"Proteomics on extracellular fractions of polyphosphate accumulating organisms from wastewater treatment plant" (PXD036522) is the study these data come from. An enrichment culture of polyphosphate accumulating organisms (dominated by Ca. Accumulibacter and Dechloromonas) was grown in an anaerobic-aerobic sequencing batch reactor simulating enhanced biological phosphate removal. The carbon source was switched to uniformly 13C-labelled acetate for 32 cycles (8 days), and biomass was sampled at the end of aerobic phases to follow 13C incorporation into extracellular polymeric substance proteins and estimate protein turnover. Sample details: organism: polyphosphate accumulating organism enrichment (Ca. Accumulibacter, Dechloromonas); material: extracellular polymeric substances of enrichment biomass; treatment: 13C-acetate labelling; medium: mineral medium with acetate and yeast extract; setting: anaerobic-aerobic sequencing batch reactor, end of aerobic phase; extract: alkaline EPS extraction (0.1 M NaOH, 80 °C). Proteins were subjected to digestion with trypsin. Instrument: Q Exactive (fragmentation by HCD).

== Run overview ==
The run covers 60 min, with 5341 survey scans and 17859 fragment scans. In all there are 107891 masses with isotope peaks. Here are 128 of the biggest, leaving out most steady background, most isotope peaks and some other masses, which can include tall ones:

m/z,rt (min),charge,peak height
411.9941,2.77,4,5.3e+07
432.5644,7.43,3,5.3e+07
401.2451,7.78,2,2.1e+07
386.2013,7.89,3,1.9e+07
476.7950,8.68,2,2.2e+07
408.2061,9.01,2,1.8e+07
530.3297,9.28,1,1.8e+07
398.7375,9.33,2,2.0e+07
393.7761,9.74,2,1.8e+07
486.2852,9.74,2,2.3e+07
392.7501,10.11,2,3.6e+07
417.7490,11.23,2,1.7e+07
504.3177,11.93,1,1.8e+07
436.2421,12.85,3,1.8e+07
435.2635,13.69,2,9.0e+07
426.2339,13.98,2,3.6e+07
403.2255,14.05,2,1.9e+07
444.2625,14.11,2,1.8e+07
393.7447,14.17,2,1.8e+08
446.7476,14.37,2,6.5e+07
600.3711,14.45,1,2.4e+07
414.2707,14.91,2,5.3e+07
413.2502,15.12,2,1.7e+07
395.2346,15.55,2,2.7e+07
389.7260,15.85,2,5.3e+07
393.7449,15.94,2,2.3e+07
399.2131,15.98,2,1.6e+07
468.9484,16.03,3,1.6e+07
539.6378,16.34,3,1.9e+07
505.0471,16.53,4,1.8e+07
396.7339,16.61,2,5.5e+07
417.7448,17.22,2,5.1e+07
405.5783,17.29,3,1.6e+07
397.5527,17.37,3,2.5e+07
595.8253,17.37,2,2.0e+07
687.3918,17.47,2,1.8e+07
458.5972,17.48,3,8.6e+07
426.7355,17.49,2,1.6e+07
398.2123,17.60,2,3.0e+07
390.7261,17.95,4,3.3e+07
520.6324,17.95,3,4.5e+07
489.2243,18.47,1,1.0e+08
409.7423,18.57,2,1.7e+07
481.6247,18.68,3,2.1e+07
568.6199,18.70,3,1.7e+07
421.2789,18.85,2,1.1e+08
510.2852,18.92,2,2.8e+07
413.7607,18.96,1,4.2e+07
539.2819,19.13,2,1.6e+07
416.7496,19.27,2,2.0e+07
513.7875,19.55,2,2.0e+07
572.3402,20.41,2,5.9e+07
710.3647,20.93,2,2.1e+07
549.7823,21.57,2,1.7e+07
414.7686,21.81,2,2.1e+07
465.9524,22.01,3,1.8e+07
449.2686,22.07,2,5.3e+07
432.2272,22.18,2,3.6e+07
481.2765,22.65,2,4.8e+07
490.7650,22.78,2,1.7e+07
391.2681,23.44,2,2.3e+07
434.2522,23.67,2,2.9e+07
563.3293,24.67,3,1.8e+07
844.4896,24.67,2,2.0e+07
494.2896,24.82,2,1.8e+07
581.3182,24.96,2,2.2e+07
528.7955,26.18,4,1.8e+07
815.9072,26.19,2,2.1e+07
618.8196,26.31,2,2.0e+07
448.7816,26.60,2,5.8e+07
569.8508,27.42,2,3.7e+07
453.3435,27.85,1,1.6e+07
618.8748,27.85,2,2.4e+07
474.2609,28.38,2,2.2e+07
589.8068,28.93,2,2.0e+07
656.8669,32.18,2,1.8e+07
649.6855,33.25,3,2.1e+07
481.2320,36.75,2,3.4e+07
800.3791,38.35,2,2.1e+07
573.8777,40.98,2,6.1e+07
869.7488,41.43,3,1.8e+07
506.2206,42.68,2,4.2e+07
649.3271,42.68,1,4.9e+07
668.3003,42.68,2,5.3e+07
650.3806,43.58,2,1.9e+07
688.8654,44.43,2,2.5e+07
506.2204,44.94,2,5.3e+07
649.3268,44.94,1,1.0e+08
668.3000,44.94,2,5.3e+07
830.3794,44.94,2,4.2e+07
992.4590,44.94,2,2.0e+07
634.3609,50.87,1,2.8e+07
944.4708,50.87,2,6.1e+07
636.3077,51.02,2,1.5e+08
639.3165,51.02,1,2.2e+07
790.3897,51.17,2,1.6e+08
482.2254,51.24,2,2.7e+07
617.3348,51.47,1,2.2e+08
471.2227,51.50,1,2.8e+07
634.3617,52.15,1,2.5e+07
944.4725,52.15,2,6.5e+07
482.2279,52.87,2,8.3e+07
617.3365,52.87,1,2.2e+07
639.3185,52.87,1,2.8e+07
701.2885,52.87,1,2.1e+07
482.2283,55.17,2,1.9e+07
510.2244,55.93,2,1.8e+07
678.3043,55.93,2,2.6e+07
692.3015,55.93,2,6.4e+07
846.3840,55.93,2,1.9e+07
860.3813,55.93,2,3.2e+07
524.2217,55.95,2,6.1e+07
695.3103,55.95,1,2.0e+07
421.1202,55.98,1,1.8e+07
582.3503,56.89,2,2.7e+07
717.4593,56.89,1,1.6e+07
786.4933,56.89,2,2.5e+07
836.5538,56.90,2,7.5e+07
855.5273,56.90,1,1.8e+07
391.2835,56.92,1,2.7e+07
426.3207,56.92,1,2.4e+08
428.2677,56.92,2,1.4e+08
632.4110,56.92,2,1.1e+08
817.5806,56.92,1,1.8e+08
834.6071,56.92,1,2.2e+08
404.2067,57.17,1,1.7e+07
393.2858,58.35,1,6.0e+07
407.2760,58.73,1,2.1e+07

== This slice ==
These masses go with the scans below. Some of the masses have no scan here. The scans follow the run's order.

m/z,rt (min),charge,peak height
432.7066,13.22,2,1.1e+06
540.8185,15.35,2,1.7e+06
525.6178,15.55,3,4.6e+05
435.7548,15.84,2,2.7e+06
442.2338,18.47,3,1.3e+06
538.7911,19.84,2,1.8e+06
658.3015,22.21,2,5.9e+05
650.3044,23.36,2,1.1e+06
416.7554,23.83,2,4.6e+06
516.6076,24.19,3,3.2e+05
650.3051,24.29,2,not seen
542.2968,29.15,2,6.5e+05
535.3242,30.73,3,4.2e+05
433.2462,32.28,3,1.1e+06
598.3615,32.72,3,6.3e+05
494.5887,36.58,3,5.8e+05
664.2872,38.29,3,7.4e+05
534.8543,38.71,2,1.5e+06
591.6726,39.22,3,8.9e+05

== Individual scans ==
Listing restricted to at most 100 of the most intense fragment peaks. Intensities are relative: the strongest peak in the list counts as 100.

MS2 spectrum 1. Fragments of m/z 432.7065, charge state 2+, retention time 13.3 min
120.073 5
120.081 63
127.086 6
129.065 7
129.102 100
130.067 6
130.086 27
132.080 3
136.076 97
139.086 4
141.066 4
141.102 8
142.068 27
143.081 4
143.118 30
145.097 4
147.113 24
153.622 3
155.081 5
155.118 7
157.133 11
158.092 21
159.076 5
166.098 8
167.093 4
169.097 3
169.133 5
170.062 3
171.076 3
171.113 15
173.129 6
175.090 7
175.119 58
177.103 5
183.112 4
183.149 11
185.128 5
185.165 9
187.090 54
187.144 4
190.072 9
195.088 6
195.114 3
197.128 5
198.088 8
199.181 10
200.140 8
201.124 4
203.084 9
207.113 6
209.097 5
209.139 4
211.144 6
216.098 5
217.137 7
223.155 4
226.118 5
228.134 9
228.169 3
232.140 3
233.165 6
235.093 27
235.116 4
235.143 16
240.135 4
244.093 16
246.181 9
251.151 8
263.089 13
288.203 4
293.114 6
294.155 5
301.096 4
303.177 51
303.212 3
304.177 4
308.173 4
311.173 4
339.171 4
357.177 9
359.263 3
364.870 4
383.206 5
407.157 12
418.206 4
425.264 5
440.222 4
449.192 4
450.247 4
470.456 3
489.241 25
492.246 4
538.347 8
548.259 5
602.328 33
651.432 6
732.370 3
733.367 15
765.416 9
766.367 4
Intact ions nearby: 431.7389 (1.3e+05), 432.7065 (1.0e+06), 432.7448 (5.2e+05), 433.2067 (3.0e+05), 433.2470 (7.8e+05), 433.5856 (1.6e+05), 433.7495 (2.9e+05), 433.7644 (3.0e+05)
Sequence: MMLADGAR
Confidence: confident
Peak assignments: y1 = 175.12, y3 = 303.18, y6 = 602.33, a2 = 235.09, y5 = 489.24, y1-NH3 = 158.09, internal-ADG = 244.09, y7 = 733.37, b2 = 263.09, internal-LADG = 357.18, y4 = 418.21

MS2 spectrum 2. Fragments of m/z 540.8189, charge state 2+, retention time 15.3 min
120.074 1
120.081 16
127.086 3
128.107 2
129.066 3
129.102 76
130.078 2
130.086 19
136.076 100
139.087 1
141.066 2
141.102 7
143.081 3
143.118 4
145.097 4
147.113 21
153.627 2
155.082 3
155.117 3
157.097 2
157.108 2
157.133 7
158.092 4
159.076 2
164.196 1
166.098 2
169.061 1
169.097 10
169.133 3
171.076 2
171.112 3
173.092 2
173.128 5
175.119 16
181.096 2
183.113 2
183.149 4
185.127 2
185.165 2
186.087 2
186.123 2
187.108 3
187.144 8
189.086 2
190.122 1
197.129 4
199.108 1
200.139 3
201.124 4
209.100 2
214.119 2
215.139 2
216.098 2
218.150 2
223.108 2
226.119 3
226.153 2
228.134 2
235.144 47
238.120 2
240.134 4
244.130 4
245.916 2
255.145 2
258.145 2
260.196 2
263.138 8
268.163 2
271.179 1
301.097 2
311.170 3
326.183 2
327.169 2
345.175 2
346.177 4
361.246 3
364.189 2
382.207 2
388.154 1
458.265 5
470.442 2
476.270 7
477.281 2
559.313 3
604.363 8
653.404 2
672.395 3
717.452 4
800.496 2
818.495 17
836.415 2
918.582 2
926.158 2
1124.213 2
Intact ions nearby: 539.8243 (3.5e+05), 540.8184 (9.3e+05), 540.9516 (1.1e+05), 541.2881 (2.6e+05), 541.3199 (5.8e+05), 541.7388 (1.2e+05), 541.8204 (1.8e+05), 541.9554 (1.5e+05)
Sequence: YVTLKDTIK
Confidence: confident
Peak assignments: imm Y = 136.08, y1-H2O = 129.10, a2 = 235.14, y1 = 147.11, y1-NH3 = 130.09, y7 = 818.50, y5 = 604.36, internal-TL-CO = 187.14, b2 = 263.14, y4 = 476.27, internal-VT-CO = 173.13, y4-H2O = 458.27, y6 = 717.45, b3-H2O = 346.18, internal-VT = 201.12, internal-KD = 244.13, internal-TL-H2O = 197.13, y3 = 361.25, internal-VT-H2O = 183.11, internal-KDT = 345.18, internal-TL = 215.14, y2 = 260.20, y7-H2O = 800.50, b3 = 364.19

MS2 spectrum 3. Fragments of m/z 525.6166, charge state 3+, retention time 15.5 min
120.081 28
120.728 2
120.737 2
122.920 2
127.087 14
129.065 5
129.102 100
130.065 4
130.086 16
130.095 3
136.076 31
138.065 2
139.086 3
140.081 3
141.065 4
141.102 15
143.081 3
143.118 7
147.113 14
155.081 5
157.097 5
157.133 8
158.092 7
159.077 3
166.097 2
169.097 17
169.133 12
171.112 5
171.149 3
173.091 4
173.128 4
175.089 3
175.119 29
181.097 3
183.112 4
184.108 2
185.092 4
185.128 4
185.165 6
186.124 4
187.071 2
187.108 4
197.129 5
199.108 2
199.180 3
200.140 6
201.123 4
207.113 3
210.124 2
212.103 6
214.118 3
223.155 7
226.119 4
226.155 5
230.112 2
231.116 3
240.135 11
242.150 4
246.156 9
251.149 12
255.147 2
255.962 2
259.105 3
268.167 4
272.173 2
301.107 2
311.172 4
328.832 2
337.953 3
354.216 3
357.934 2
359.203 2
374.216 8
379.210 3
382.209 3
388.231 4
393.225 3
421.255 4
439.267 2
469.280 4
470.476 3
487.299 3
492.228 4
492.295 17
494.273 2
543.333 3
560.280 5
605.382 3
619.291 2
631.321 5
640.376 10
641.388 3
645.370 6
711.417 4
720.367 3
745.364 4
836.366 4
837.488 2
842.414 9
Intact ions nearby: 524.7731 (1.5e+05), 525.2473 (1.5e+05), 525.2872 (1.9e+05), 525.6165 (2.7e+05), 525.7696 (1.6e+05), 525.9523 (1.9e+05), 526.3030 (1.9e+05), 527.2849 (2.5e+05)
Sequence: HLVAAIQPNAADQAR
Confidence: confident
Peak assignments: y1 = 175.12, b5 = 492.30, b2 = 251.15, y8 = 842.41, y2 = 246.16, y3 = 374.22, a2 = 223.16, y1-NH3 = 158.09, y5 = 560.28, y6 = 631.32, b4 = 421.26, y7 = 745.36, b6 = 605.38

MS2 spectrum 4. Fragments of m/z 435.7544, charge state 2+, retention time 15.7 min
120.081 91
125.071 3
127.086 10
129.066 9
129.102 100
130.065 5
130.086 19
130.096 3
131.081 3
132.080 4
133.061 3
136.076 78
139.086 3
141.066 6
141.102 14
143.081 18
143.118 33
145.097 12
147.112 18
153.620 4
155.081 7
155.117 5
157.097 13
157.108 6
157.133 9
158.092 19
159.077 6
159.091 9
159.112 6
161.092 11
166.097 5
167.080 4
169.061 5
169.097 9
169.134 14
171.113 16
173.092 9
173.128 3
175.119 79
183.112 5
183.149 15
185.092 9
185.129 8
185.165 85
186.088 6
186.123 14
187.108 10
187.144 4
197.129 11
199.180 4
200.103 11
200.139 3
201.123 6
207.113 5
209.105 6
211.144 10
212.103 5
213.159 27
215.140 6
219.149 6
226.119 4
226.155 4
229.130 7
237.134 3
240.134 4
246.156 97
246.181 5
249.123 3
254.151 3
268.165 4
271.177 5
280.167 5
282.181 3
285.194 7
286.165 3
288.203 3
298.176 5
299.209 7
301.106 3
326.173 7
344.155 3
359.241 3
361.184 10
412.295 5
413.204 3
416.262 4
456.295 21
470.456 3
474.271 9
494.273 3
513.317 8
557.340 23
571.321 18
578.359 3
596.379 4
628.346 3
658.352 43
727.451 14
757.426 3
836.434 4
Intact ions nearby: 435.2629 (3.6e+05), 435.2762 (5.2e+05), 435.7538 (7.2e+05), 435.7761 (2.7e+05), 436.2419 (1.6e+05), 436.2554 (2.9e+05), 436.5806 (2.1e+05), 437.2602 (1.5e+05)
Sequence: LVSPIDAR
Confidence: confident
Peak assignments: y2 = 246.16, a2 = 185.17, y1 = 175.12, y6 = 658.35, b2 = 213.16, y1-NH3 = 158.09, y5 = 571.32, y3 = 361.18, y4 = 474.27, y2-NH3 = 229.13, internal-PID = 326.17, y1-H2O = 157.11, internal-SPI = 298.18, internal-SPI-H2O = 280.17, b3-H2O = 282.18, y5++ = 286.17, internal-SPID = 413.20, y7 = 757.43, y3-NH3 = 344.16

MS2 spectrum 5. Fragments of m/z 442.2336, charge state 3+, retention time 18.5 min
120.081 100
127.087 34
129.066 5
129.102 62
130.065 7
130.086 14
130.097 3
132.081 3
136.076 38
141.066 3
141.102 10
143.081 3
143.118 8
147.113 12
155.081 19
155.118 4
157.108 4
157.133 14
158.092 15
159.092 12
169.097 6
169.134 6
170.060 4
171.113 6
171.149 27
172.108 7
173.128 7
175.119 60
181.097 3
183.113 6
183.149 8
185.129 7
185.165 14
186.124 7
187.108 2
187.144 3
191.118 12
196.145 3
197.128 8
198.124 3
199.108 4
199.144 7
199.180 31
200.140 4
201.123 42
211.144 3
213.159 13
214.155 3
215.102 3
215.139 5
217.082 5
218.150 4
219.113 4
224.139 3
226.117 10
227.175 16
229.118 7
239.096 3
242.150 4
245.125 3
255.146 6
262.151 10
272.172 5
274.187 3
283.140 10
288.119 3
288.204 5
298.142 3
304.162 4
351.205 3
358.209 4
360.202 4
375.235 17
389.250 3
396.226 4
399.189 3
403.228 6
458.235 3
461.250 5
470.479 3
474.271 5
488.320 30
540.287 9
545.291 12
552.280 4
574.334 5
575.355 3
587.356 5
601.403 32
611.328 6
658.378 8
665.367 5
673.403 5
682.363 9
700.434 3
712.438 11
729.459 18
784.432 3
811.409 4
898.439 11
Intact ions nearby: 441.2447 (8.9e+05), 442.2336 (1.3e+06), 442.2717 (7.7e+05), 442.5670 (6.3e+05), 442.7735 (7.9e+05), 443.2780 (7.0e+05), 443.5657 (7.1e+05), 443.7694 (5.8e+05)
Sequence: VVDLSEAAHVER
Confidence: confident
Peak assignments: y1 = 175.12, a2 = 171.15, y1-NH3 = 158.09, y8 = 898.44, y4 = 540.29, y6 = 682.36, b2 = 199.14, y3 = 403.23, y5 = 611.33, y7 = 811.41, y1-H2O = 157.11, y2 = 304.16

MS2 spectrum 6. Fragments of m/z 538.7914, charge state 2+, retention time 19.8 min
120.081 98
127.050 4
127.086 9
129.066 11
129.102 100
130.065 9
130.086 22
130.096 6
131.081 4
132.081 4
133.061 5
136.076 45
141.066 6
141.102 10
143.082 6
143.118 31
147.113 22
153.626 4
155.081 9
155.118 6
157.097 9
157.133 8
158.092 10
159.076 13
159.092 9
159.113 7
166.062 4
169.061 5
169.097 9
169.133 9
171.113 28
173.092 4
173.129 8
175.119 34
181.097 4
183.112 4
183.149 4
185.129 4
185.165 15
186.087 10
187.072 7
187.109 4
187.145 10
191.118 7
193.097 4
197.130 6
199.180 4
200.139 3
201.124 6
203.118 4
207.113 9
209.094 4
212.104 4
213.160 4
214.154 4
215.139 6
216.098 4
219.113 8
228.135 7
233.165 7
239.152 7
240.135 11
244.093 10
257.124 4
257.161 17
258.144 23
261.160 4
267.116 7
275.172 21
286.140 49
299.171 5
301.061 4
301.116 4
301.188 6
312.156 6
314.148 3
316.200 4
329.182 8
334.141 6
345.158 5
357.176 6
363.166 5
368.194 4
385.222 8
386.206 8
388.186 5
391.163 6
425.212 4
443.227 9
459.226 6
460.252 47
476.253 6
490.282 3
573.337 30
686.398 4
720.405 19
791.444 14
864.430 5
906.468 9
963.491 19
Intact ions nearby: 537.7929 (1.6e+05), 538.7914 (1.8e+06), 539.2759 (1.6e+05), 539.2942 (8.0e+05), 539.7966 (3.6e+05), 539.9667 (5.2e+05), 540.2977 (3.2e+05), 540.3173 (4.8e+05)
Sequence: LGDAFLGQQK
Confidence: confident
Peak assignments: y1-H2O = 129.10, imm F = 120.08, b3 = 286.14, y4 = 460.25, a2 = 143.12, y5 = 573.34, b2 = 171.11, a3 = 258.14, y1 = 147.11, y1-NH3 = 130.09, y2 = 275.17, y9 = 963.49, y6 = 720.41, y2-H2O = 257.16, y7 = 791.44, internal-GDA = 244.09, y8 = 906.47, y4-NH3 = 443.23, y3-NH3 = 386.21, y3-H2O = 385.22, a4 = 329.18, b4 = 357.18, internal-GDAF = 391.16, internal-DAF = 334.14, internal-LGQ = 299.17, internal-GQQ = 314.15

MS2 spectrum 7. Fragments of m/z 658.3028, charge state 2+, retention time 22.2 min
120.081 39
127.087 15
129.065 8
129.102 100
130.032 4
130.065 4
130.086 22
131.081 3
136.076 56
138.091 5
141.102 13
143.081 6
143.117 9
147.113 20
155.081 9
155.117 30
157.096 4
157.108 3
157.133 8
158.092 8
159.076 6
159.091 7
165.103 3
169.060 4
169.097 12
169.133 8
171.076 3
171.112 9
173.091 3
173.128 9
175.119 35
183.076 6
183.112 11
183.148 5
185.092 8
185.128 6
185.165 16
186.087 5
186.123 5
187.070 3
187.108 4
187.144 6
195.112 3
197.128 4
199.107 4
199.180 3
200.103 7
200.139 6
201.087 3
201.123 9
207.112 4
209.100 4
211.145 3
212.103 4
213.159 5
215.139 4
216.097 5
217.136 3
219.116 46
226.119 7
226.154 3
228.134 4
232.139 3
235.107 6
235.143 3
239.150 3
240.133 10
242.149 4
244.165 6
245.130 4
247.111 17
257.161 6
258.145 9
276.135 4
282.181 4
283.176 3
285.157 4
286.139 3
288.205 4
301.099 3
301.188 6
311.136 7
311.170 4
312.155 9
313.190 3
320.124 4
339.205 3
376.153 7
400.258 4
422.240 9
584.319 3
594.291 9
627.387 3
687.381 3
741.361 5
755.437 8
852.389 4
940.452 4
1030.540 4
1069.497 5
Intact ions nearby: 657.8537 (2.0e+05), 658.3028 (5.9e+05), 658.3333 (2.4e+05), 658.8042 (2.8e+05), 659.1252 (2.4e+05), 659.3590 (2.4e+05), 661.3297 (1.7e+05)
Sequence: M[Oxidation]VEAQFGDFQK
Confidence: confident
Peak assignments: y1-H2O = 129.10, a2 = 219.12, imm F = 120.08, y1-NH3 = 130.09, y1 = 147.11, b2 = 247.11, b2-CH4SO = 183.11, y3 = 422.24, y2-NH3 = 258.15, y5 = 594.29, b3-CH4SO = 312.16, b3 = 376.15, y2-H2O = 257.16, y6 = 741.36, y9 = 1069.50, internal-FGD = 320.12, y7-NH3 = 852.39, y8 = 940.45

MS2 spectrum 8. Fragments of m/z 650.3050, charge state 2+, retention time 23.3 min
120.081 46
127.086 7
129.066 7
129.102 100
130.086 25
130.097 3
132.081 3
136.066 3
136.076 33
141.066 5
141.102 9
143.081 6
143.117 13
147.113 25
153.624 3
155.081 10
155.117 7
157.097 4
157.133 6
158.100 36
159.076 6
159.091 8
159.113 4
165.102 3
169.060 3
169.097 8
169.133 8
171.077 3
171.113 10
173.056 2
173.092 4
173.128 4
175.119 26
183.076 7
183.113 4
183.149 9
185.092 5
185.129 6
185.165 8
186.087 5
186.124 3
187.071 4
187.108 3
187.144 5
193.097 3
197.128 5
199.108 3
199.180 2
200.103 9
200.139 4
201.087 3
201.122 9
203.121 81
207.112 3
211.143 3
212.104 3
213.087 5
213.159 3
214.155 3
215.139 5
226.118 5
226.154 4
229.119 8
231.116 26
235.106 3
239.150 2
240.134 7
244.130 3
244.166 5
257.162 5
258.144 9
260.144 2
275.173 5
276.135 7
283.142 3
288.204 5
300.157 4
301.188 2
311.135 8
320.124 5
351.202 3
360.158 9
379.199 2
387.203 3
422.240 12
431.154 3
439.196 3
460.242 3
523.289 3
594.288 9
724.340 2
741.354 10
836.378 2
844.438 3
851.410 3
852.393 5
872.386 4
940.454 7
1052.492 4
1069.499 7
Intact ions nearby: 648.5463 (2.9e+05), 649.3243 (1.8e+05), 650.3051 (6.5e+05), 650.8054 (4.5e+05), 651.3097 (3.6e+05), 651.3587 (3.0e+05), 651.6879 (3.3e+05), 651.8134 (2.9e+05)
Compared with scan 7, the neutral mass is about 16.00 Da lighter. The peaks in common include that scan's y1, y3, y5, y6, y8 and y9. Shifted by that mass: scan 7's b2 to 231.12, b3 to 360.16.
Sequence: MVEAQFGDFQK
Confidence: confident
Peak assignments: y1-H2O = 129.10, a2 = 203.12, imm F = 120.08, b2 = 231.12, y1 = 147.11, y1-NH3 = 130.09, y3 = 422.24, y6 = 741.35, b3 = 360.16, y5 = 594.29, y2-NH3 = 258.14, y8 = 940.45, y9 = 1069.50, y2-H2O = 257.16, y7-NH3 = 852.39, internal-FGD = 320.12, y2 = 275.17, internal-VEA = 300.16, y7-H2O = 851.41, y6-NH3 = 724.34

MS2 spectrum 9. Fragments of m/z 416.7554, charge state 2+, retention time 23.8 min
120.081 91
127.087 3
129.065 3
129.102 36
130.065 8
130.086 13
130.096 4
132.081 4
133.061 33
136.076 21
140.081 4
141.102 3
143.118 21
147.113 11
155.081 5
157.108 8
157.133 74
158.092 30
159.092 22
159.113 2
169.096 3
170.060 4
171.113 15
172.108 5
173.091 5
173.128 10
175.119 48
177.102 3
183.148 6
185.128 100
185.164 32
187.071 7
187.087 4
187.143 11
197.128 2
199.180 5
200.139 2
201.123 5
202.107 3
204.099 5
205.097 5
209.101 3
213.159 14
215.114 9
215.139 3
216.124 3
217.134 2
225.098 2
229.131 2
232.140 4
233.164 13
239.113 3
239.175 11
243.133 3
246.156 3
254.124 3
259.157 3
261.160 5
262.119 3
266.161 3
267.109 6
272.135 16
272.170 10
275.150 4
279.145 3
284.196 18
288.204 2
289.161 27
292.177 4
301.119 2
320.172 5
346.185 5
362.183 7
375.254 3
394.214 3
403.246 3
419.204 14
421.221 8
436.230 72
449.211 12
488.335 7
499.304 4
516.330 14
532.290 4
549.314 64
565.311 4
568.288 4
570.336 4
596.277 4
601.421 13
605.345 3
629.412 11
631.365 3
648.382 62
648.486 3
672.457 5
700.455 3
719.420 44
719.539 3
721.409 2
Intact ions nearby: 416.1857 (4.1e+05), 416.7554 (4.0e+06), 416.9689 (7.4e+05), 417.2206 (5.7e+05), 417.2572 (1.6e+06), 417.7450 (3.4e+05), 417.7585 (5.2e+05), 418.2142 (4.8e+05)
Sequence: IAVLFGGR
Confidence: confident
Peak assignments: b2 = 185.13, imm F = 120.08, a2 = 157.13, y4 = 436.23, y5 = 549.31, y6 = 648.38, y1 = 175.12, y7 = 719.42, internal-VL-CO = 185.16, y1-NH3 = 158.09, y3 = 289.16, internal-AV-CO = 143.12, b3 = 284.20, y3-NH3 = 272.14, internal-AV = 171.11, y4-NH3 = 419.20, internal-VL = 213.16, internal-LF-CO = 233.16, y2-NH3 = 215.11, y1-H2O = 157.11, internal-FG = 205.10, internal-LF = 261.16, y5-NH3 = 532.29, y2 = 232.14, internal-FG-CO = 177.10, internal-FGG = 262.12

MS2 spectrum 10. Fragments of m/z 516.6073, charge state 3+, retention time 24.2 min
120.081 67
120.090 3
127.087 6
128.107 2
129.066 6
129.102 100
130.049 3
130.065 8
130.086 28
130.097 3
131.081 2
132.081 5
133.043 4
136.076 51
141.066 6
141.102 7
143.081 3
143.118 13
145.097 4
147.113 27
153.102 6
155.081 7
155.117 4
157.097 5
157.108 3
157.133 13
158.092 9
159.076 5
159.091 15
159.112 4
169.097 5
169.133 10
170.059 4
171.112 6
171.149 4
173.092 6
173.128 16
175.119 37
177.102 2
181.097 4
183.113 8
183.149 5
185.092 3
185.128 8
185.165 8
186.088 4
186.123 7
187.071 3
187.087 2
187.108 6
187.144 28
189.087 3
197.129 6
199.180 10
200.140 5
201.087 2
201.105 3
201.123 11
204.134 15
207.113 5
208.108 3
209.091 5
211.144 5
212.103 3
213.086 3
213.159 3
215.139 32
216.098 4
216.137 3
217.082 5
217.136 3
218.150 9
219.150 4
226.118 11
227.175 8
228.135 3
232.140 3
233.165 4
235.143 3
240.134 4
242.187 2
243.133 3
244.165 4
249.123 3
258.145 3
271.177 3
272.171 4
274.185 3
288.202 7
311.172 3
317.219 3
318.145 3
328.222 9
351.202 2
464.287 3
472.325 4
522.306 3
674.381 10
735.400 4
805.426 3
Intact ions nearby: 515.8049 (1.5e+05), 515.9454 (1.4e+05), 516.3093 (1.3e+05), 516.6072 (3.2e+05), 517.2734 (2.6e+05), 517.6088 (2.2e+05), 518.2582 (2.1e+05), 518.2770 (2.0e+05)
Sequence: QPGGSDKTALEFLGK
Confidence: tentative
Peak assignments: y1-H2O = 129.10, imm F = 120.08, y1-NH3 = 130.09, y1 = 147.11, y2 = 204.13, b2 = 226.12, y2-H2O = 186.12, y2-NH3 = 187.11, b2-NH3 = 209.09, y3++ = 159.11, y3 = 317.22, internal-PGG = 212.10, y4 = 464.29, b2-H2O = 208.11

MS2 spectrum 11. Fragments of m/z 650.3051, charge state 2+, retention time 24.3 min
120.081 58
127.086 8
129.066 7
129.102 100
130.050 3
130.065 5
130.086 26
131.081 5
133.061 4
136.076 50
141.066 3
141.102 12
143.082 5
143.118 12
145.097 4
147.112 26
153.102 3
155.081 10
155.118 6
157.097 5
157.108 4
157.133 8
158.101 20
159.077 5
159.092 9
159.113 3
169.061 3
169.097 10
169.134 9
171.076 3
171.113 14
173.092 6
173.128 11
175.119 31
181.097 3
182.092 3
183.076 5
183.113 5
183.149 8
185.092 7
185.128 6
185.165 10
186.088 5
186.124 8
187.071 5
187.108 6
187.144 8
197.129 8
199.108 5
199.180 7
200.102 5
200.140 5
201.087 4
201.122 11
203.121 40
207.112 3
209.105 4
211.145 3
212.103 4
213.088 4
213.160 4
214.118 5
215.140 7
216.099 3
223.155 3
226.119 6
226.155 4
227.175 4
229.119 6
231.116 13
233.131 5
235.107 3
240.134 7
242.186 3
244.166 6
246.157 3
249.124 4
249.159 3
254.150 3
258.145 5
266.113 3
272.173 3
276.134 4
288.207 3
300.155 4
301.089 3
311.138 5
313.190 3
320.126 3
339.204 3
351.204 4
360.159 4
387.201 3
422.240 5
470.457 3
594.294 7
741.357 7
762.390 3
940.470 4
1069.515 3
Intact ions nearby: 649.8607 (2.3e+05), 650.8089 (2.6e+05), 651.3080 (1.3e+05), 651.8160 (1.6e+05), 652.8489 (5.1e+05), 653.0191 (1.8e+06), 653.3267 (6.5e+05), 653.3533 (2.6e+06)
The same precursor as scan 8. Recurring here: scan 8's b2, b3, y1, y3, y5, y6, y8 and y9.
Sequence: MVEAQFGDFQK
Confidence: confident
Peak assignments: y1-H2O = 129.10, imm F = 120.08, a2 = 203.12, y1-NH3 = 130.09, y1 = 147.11, b2 = 231.12, y5 = 594.29, y6 = 741.36, y2-NH3 = 258.15, y3 = 422.24, internal-VEA = 300.16, y8 = 940.47, b3 = 360.16, internal-FGD = 320.13, y9 = 1069.52

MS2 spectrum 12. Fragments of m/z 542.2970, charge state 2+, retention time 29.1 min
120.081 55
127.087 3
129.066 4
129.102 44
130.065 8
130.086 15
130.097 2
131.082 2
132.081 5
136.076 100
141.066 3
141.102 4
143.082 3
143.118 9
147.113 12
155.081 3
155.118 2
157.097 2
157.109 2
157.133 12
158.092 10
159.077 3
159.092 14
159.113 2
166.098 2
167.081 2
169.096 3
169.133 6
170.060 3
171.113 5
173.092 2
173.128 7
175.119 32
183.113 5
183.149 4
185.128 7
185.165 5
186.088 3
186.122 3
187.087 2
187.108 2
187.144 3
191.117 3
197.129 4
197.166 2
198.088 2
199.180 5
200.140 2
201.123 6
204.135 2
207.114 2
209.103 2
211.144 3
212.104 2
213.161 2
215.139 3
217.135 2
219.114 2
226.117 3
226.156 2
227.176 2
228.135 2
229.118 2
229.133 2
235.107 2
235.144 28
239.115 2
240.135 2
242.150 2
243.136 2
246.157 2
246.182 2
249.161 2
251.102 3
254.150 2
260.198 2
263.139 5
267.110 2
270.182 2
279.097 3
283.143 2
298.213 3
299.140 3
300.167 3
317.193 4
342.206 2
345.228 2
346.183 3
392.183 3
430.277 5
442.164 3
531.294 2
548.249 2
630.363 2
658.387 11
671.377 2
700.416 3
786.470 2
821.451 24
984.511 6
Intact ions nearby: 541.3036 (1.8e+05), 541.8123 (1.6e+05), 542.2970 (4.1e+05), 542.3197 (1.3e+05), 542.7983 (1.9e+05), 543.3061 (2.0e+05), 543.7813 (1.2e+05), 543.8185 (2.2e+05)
Sequence: VYYDLLAAR
Confidence: confident
Peak assignments: imm Y = 136.08, y1 = 175.12, a2 = 235.14, y7 = 821.45, y6 = 658.39, y1-NH3 = 158.09, y8 = 984.51, y4 = 430.28, b2 = 263.14, y3 = 317.19, internal-YDL = 392.18, internal-LLA = 298.21, y3-NH3 = 300.17, y1-H2O = 157.11, y2 = 246.16

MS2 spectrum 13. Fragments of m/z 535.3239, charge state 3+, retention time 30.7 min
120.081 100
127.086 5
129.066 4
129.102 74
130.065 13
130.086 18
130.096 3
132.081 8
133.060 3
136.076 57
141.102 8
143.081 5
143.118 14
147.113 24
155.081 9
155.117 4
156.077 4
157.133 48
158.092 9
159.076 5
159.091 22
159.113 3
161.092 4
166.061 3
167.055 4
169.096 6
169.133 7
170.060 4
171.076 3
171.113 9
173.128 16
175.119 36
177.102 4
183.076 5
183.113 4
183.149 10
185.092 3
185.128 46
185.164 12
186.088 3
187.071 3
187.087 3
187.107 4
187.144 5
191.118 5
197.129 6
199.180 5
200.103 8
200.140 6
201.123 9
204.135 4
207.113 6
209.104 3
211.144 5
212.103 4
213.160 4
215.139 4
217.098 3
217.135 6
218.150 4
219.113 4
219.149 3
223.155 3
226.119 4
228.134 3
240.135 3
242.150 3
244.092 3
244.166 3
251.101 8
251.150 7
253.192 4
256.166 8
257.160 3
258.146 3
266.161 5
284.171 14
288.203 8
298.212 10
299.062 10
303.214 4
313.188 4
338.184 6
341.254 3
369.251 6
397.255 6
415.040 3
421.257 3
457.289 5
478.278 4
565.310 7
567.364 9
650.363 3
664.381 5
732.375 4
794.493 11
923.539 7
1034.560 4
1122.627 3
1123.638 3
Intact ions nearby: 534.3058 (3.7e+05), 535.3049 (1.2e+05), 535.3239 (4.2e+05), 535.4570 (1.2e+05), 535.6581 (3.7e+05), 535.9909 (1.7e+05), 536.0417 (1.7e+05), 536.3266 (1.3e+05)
Sequence: LAIALAQEGGIGIIHK
Confidence: confident
Peak assignments: y1-H2O = 129.10, a2 = 157.13, b2 = 185.13, y1 = 147.11, y1-NH3 = 130.09, y2 = 284.17, y8 = 794.49, b3 = 298.21, y5 = 567.36, internal-AIA = 256.17, y9 = 923.54, y3 = 397.26, b4 = 369.25, y2-H2O = 266.16, y10-NH3 = 1034.56, internal-LAQ = 313.19, y11 isotope = 1123.64, internal-EGG = 244.09, internal-GGI = 228.13, y11 = 1122.63, internal-GIIH = 421.26, a4 = 341.25

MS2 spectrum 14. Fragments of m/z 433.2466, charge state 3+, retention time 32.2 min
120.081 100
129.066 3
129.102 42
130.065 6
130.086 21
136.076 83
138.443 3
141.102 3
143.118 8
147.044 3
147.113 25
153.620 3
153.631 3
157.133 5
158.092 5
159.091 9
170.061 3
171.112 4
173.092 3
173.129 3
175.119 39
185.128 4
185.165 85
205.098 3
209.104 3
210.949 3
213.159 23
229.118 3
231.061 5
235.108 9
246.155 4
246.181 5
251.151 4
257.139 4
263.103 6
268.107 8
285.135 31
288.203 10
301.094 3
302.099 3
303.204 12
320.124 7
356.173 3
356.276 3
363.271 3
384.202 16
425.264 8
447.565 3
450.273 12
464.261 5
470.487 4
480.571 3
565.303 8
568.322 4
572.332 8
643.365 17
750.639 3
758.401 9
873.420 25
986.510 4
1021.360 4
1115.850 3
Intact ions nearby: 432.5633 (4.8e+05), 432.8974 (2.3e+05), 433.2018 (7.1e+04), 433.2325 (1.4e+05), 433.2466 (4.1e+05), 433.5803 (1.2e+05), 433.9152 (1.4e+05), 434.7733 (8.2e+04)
Sequence: VLVIDDAFHLR
Confidence: confident
Peak assignments: imm F = 120.08, a2 = 185.17, y1 = 175.12, internal-FH = 285.14, y7 = 873.42, b2 = 213.16, y5 = 643.37, y2 = 288.20, y6 = 758.40, y3 = 425.26, y4 = 572.33, y1-NH3 = 158.09, internal-DD = 231.06, internal-FH-CO = 257.14, internal-HL = 251.15, y8 = 986.51, internal-AFH = 356.17, internal-DDA = 302.10, internal-ID = 229.12

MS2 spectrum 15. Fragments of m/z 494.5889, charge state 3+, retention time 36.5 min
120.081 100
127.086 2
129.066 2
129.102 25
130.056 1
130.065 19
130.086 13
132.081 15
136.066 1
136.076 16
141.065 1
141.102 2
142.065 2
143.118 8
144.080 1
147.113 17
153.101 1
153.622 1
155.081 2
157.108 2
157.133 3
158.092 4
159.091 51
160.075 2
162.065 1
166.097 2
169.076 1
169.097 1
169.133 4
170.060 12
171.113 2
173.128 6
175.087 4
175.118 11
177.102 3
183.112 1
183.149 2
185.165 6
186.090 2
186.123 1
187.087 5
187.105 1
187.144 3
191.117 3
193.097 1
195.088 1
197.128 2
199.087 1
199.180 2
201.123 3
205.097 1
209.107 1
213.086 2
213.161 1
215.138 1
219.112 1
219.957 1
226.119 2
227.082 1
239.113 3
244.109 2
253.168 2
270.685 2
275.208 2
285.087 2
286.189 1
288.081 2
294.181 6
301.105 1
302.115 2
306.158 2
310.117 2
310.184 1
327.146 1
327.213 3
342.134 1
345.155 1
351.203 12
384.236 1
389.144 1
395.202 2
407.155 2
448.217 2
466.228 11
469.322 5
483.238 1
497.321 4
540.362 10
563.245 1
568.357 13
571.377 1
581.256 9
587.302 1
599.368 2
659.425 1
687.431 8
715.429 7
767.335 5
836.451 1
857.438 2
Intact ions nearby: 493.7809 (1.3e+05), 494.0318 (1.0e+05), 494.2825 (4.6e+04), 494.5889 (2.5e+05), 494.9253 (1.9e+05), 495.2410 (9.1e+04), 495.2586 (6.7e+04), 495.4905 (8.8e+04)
Sequence: GIRGLAFWDN[Deamidated]GFK
Confidence: confident
Peak assignments: imm F = 120.08, imm W = 159.09, y1-H2O = 129.10, y1 = 147.11, y1-NH3 = 130.09, b6 = 568.36, y3 = 351.20, y4 = 466.23, a6 = 540.36, y5 = 581.26, a7 = 687.43, a2 = 143.12, b7 = 715.43, y2 = 294.18, a5 = 469.32, y6 = 767.34, b5 = 497.32, internal-GF-CO = 177.10, internal-AF-CO = 191.12, b3 = 327.21, internal-DN[Deamidated]G = 288.08, internal-WD = 302.12, b2 = 171.11, y4-H2O = 448.22, b4 = 384.24, b3-NH3 = 310.18, y5-H2O = 563.25, internal-GF = 205.10, internal-AF = 219.11, b2-H2O = 153.10

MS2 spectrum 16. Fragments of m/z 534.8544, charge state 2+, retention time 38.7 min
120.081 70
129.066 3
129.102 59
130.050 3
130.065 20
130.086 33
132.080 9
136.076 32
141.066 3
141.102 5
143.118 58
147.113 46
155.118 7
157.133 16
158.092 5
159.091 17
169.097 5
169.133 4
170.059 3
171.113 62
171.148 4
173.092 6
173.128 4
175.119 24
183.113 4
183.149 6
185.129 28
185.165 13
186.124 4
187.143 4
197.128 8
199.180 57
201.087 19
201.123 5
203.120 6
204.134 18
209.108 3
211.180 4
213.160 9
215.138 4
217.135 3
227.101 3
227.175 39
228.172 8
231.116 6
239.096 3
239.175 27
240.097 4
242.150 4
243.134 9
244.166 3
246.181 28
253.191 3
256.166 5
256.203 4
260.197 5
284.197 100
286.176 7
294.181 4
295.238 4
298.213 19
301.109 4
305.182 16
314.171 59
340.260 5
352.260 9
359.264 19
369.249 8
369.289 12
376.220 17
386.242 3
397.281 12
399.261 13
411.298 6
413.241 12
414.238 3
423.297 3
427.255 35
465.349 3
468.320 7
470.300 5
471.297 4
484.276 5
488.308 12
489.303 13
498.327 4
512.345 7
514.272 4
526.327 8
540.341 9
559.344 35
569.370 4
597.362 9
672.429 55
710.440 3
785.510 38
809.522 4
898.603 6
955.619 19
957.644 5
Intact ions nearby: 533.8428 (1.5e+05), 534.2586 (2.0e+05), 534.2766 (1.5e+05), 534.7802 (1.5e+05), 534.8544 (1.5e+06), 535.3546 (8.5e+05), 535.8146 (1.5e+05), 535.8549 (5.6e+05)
Sequence: LGLILAELVK
Confidence: confident
Peak assignments: b3 = 284.20, b2 = 171.11, internal-LAE = 314.17, y1-H2O = 129.10, a2 = 143.12, y6 = 672.43, y1 = 147.11, y7 = 785.51, internal-ILAE = 427.26, y5 = 559.34, y1-NH3 = 130.09, y2 = 246.18, internal-ILA = 298.21, y3 = 359.26, y9 = 955.62, b4 = 397.28, y4 = 488.31, internal-AELV = 413.24, y2-H2O = 228.17, y8 = 898.60, internal-LILA = 411.30, y4-H2O = 470.30, internal-LIL = 340.26, a3 = 256.20, b7 = 710.44

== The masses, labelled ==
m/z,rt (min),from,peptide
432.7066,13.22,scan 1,MMLADGAR
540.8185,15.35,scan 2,YVTLKDTIK
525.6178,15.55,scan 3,HLVAAIQPNAADQAR
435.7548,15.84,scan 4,LVSPIDAR
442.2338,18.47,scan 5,VVDLSEAAHVER
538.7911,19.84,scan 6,LGDAFLGQQK
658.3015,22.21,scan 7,M[Oxidation]VEAQFGDFQK
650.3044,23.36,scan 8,MVEAQFGDFQK
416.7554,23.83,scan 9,IAVLFGGR
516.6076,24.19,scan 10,QPGGSDKTALEFLGK (only a guess)
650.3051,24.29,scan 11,MVEAQFGDFQK
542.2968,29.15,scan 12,VYYDLLAAR
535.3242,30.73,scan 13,LAIALAQEGGIGIIHK
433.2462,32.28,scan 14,VLVIDDAFHLR
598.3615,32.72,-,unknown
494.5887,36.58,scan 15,GIRGLAFWDN[Deamidated]GFK
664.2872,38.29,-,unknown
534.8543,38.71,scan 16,LGLILAELVK
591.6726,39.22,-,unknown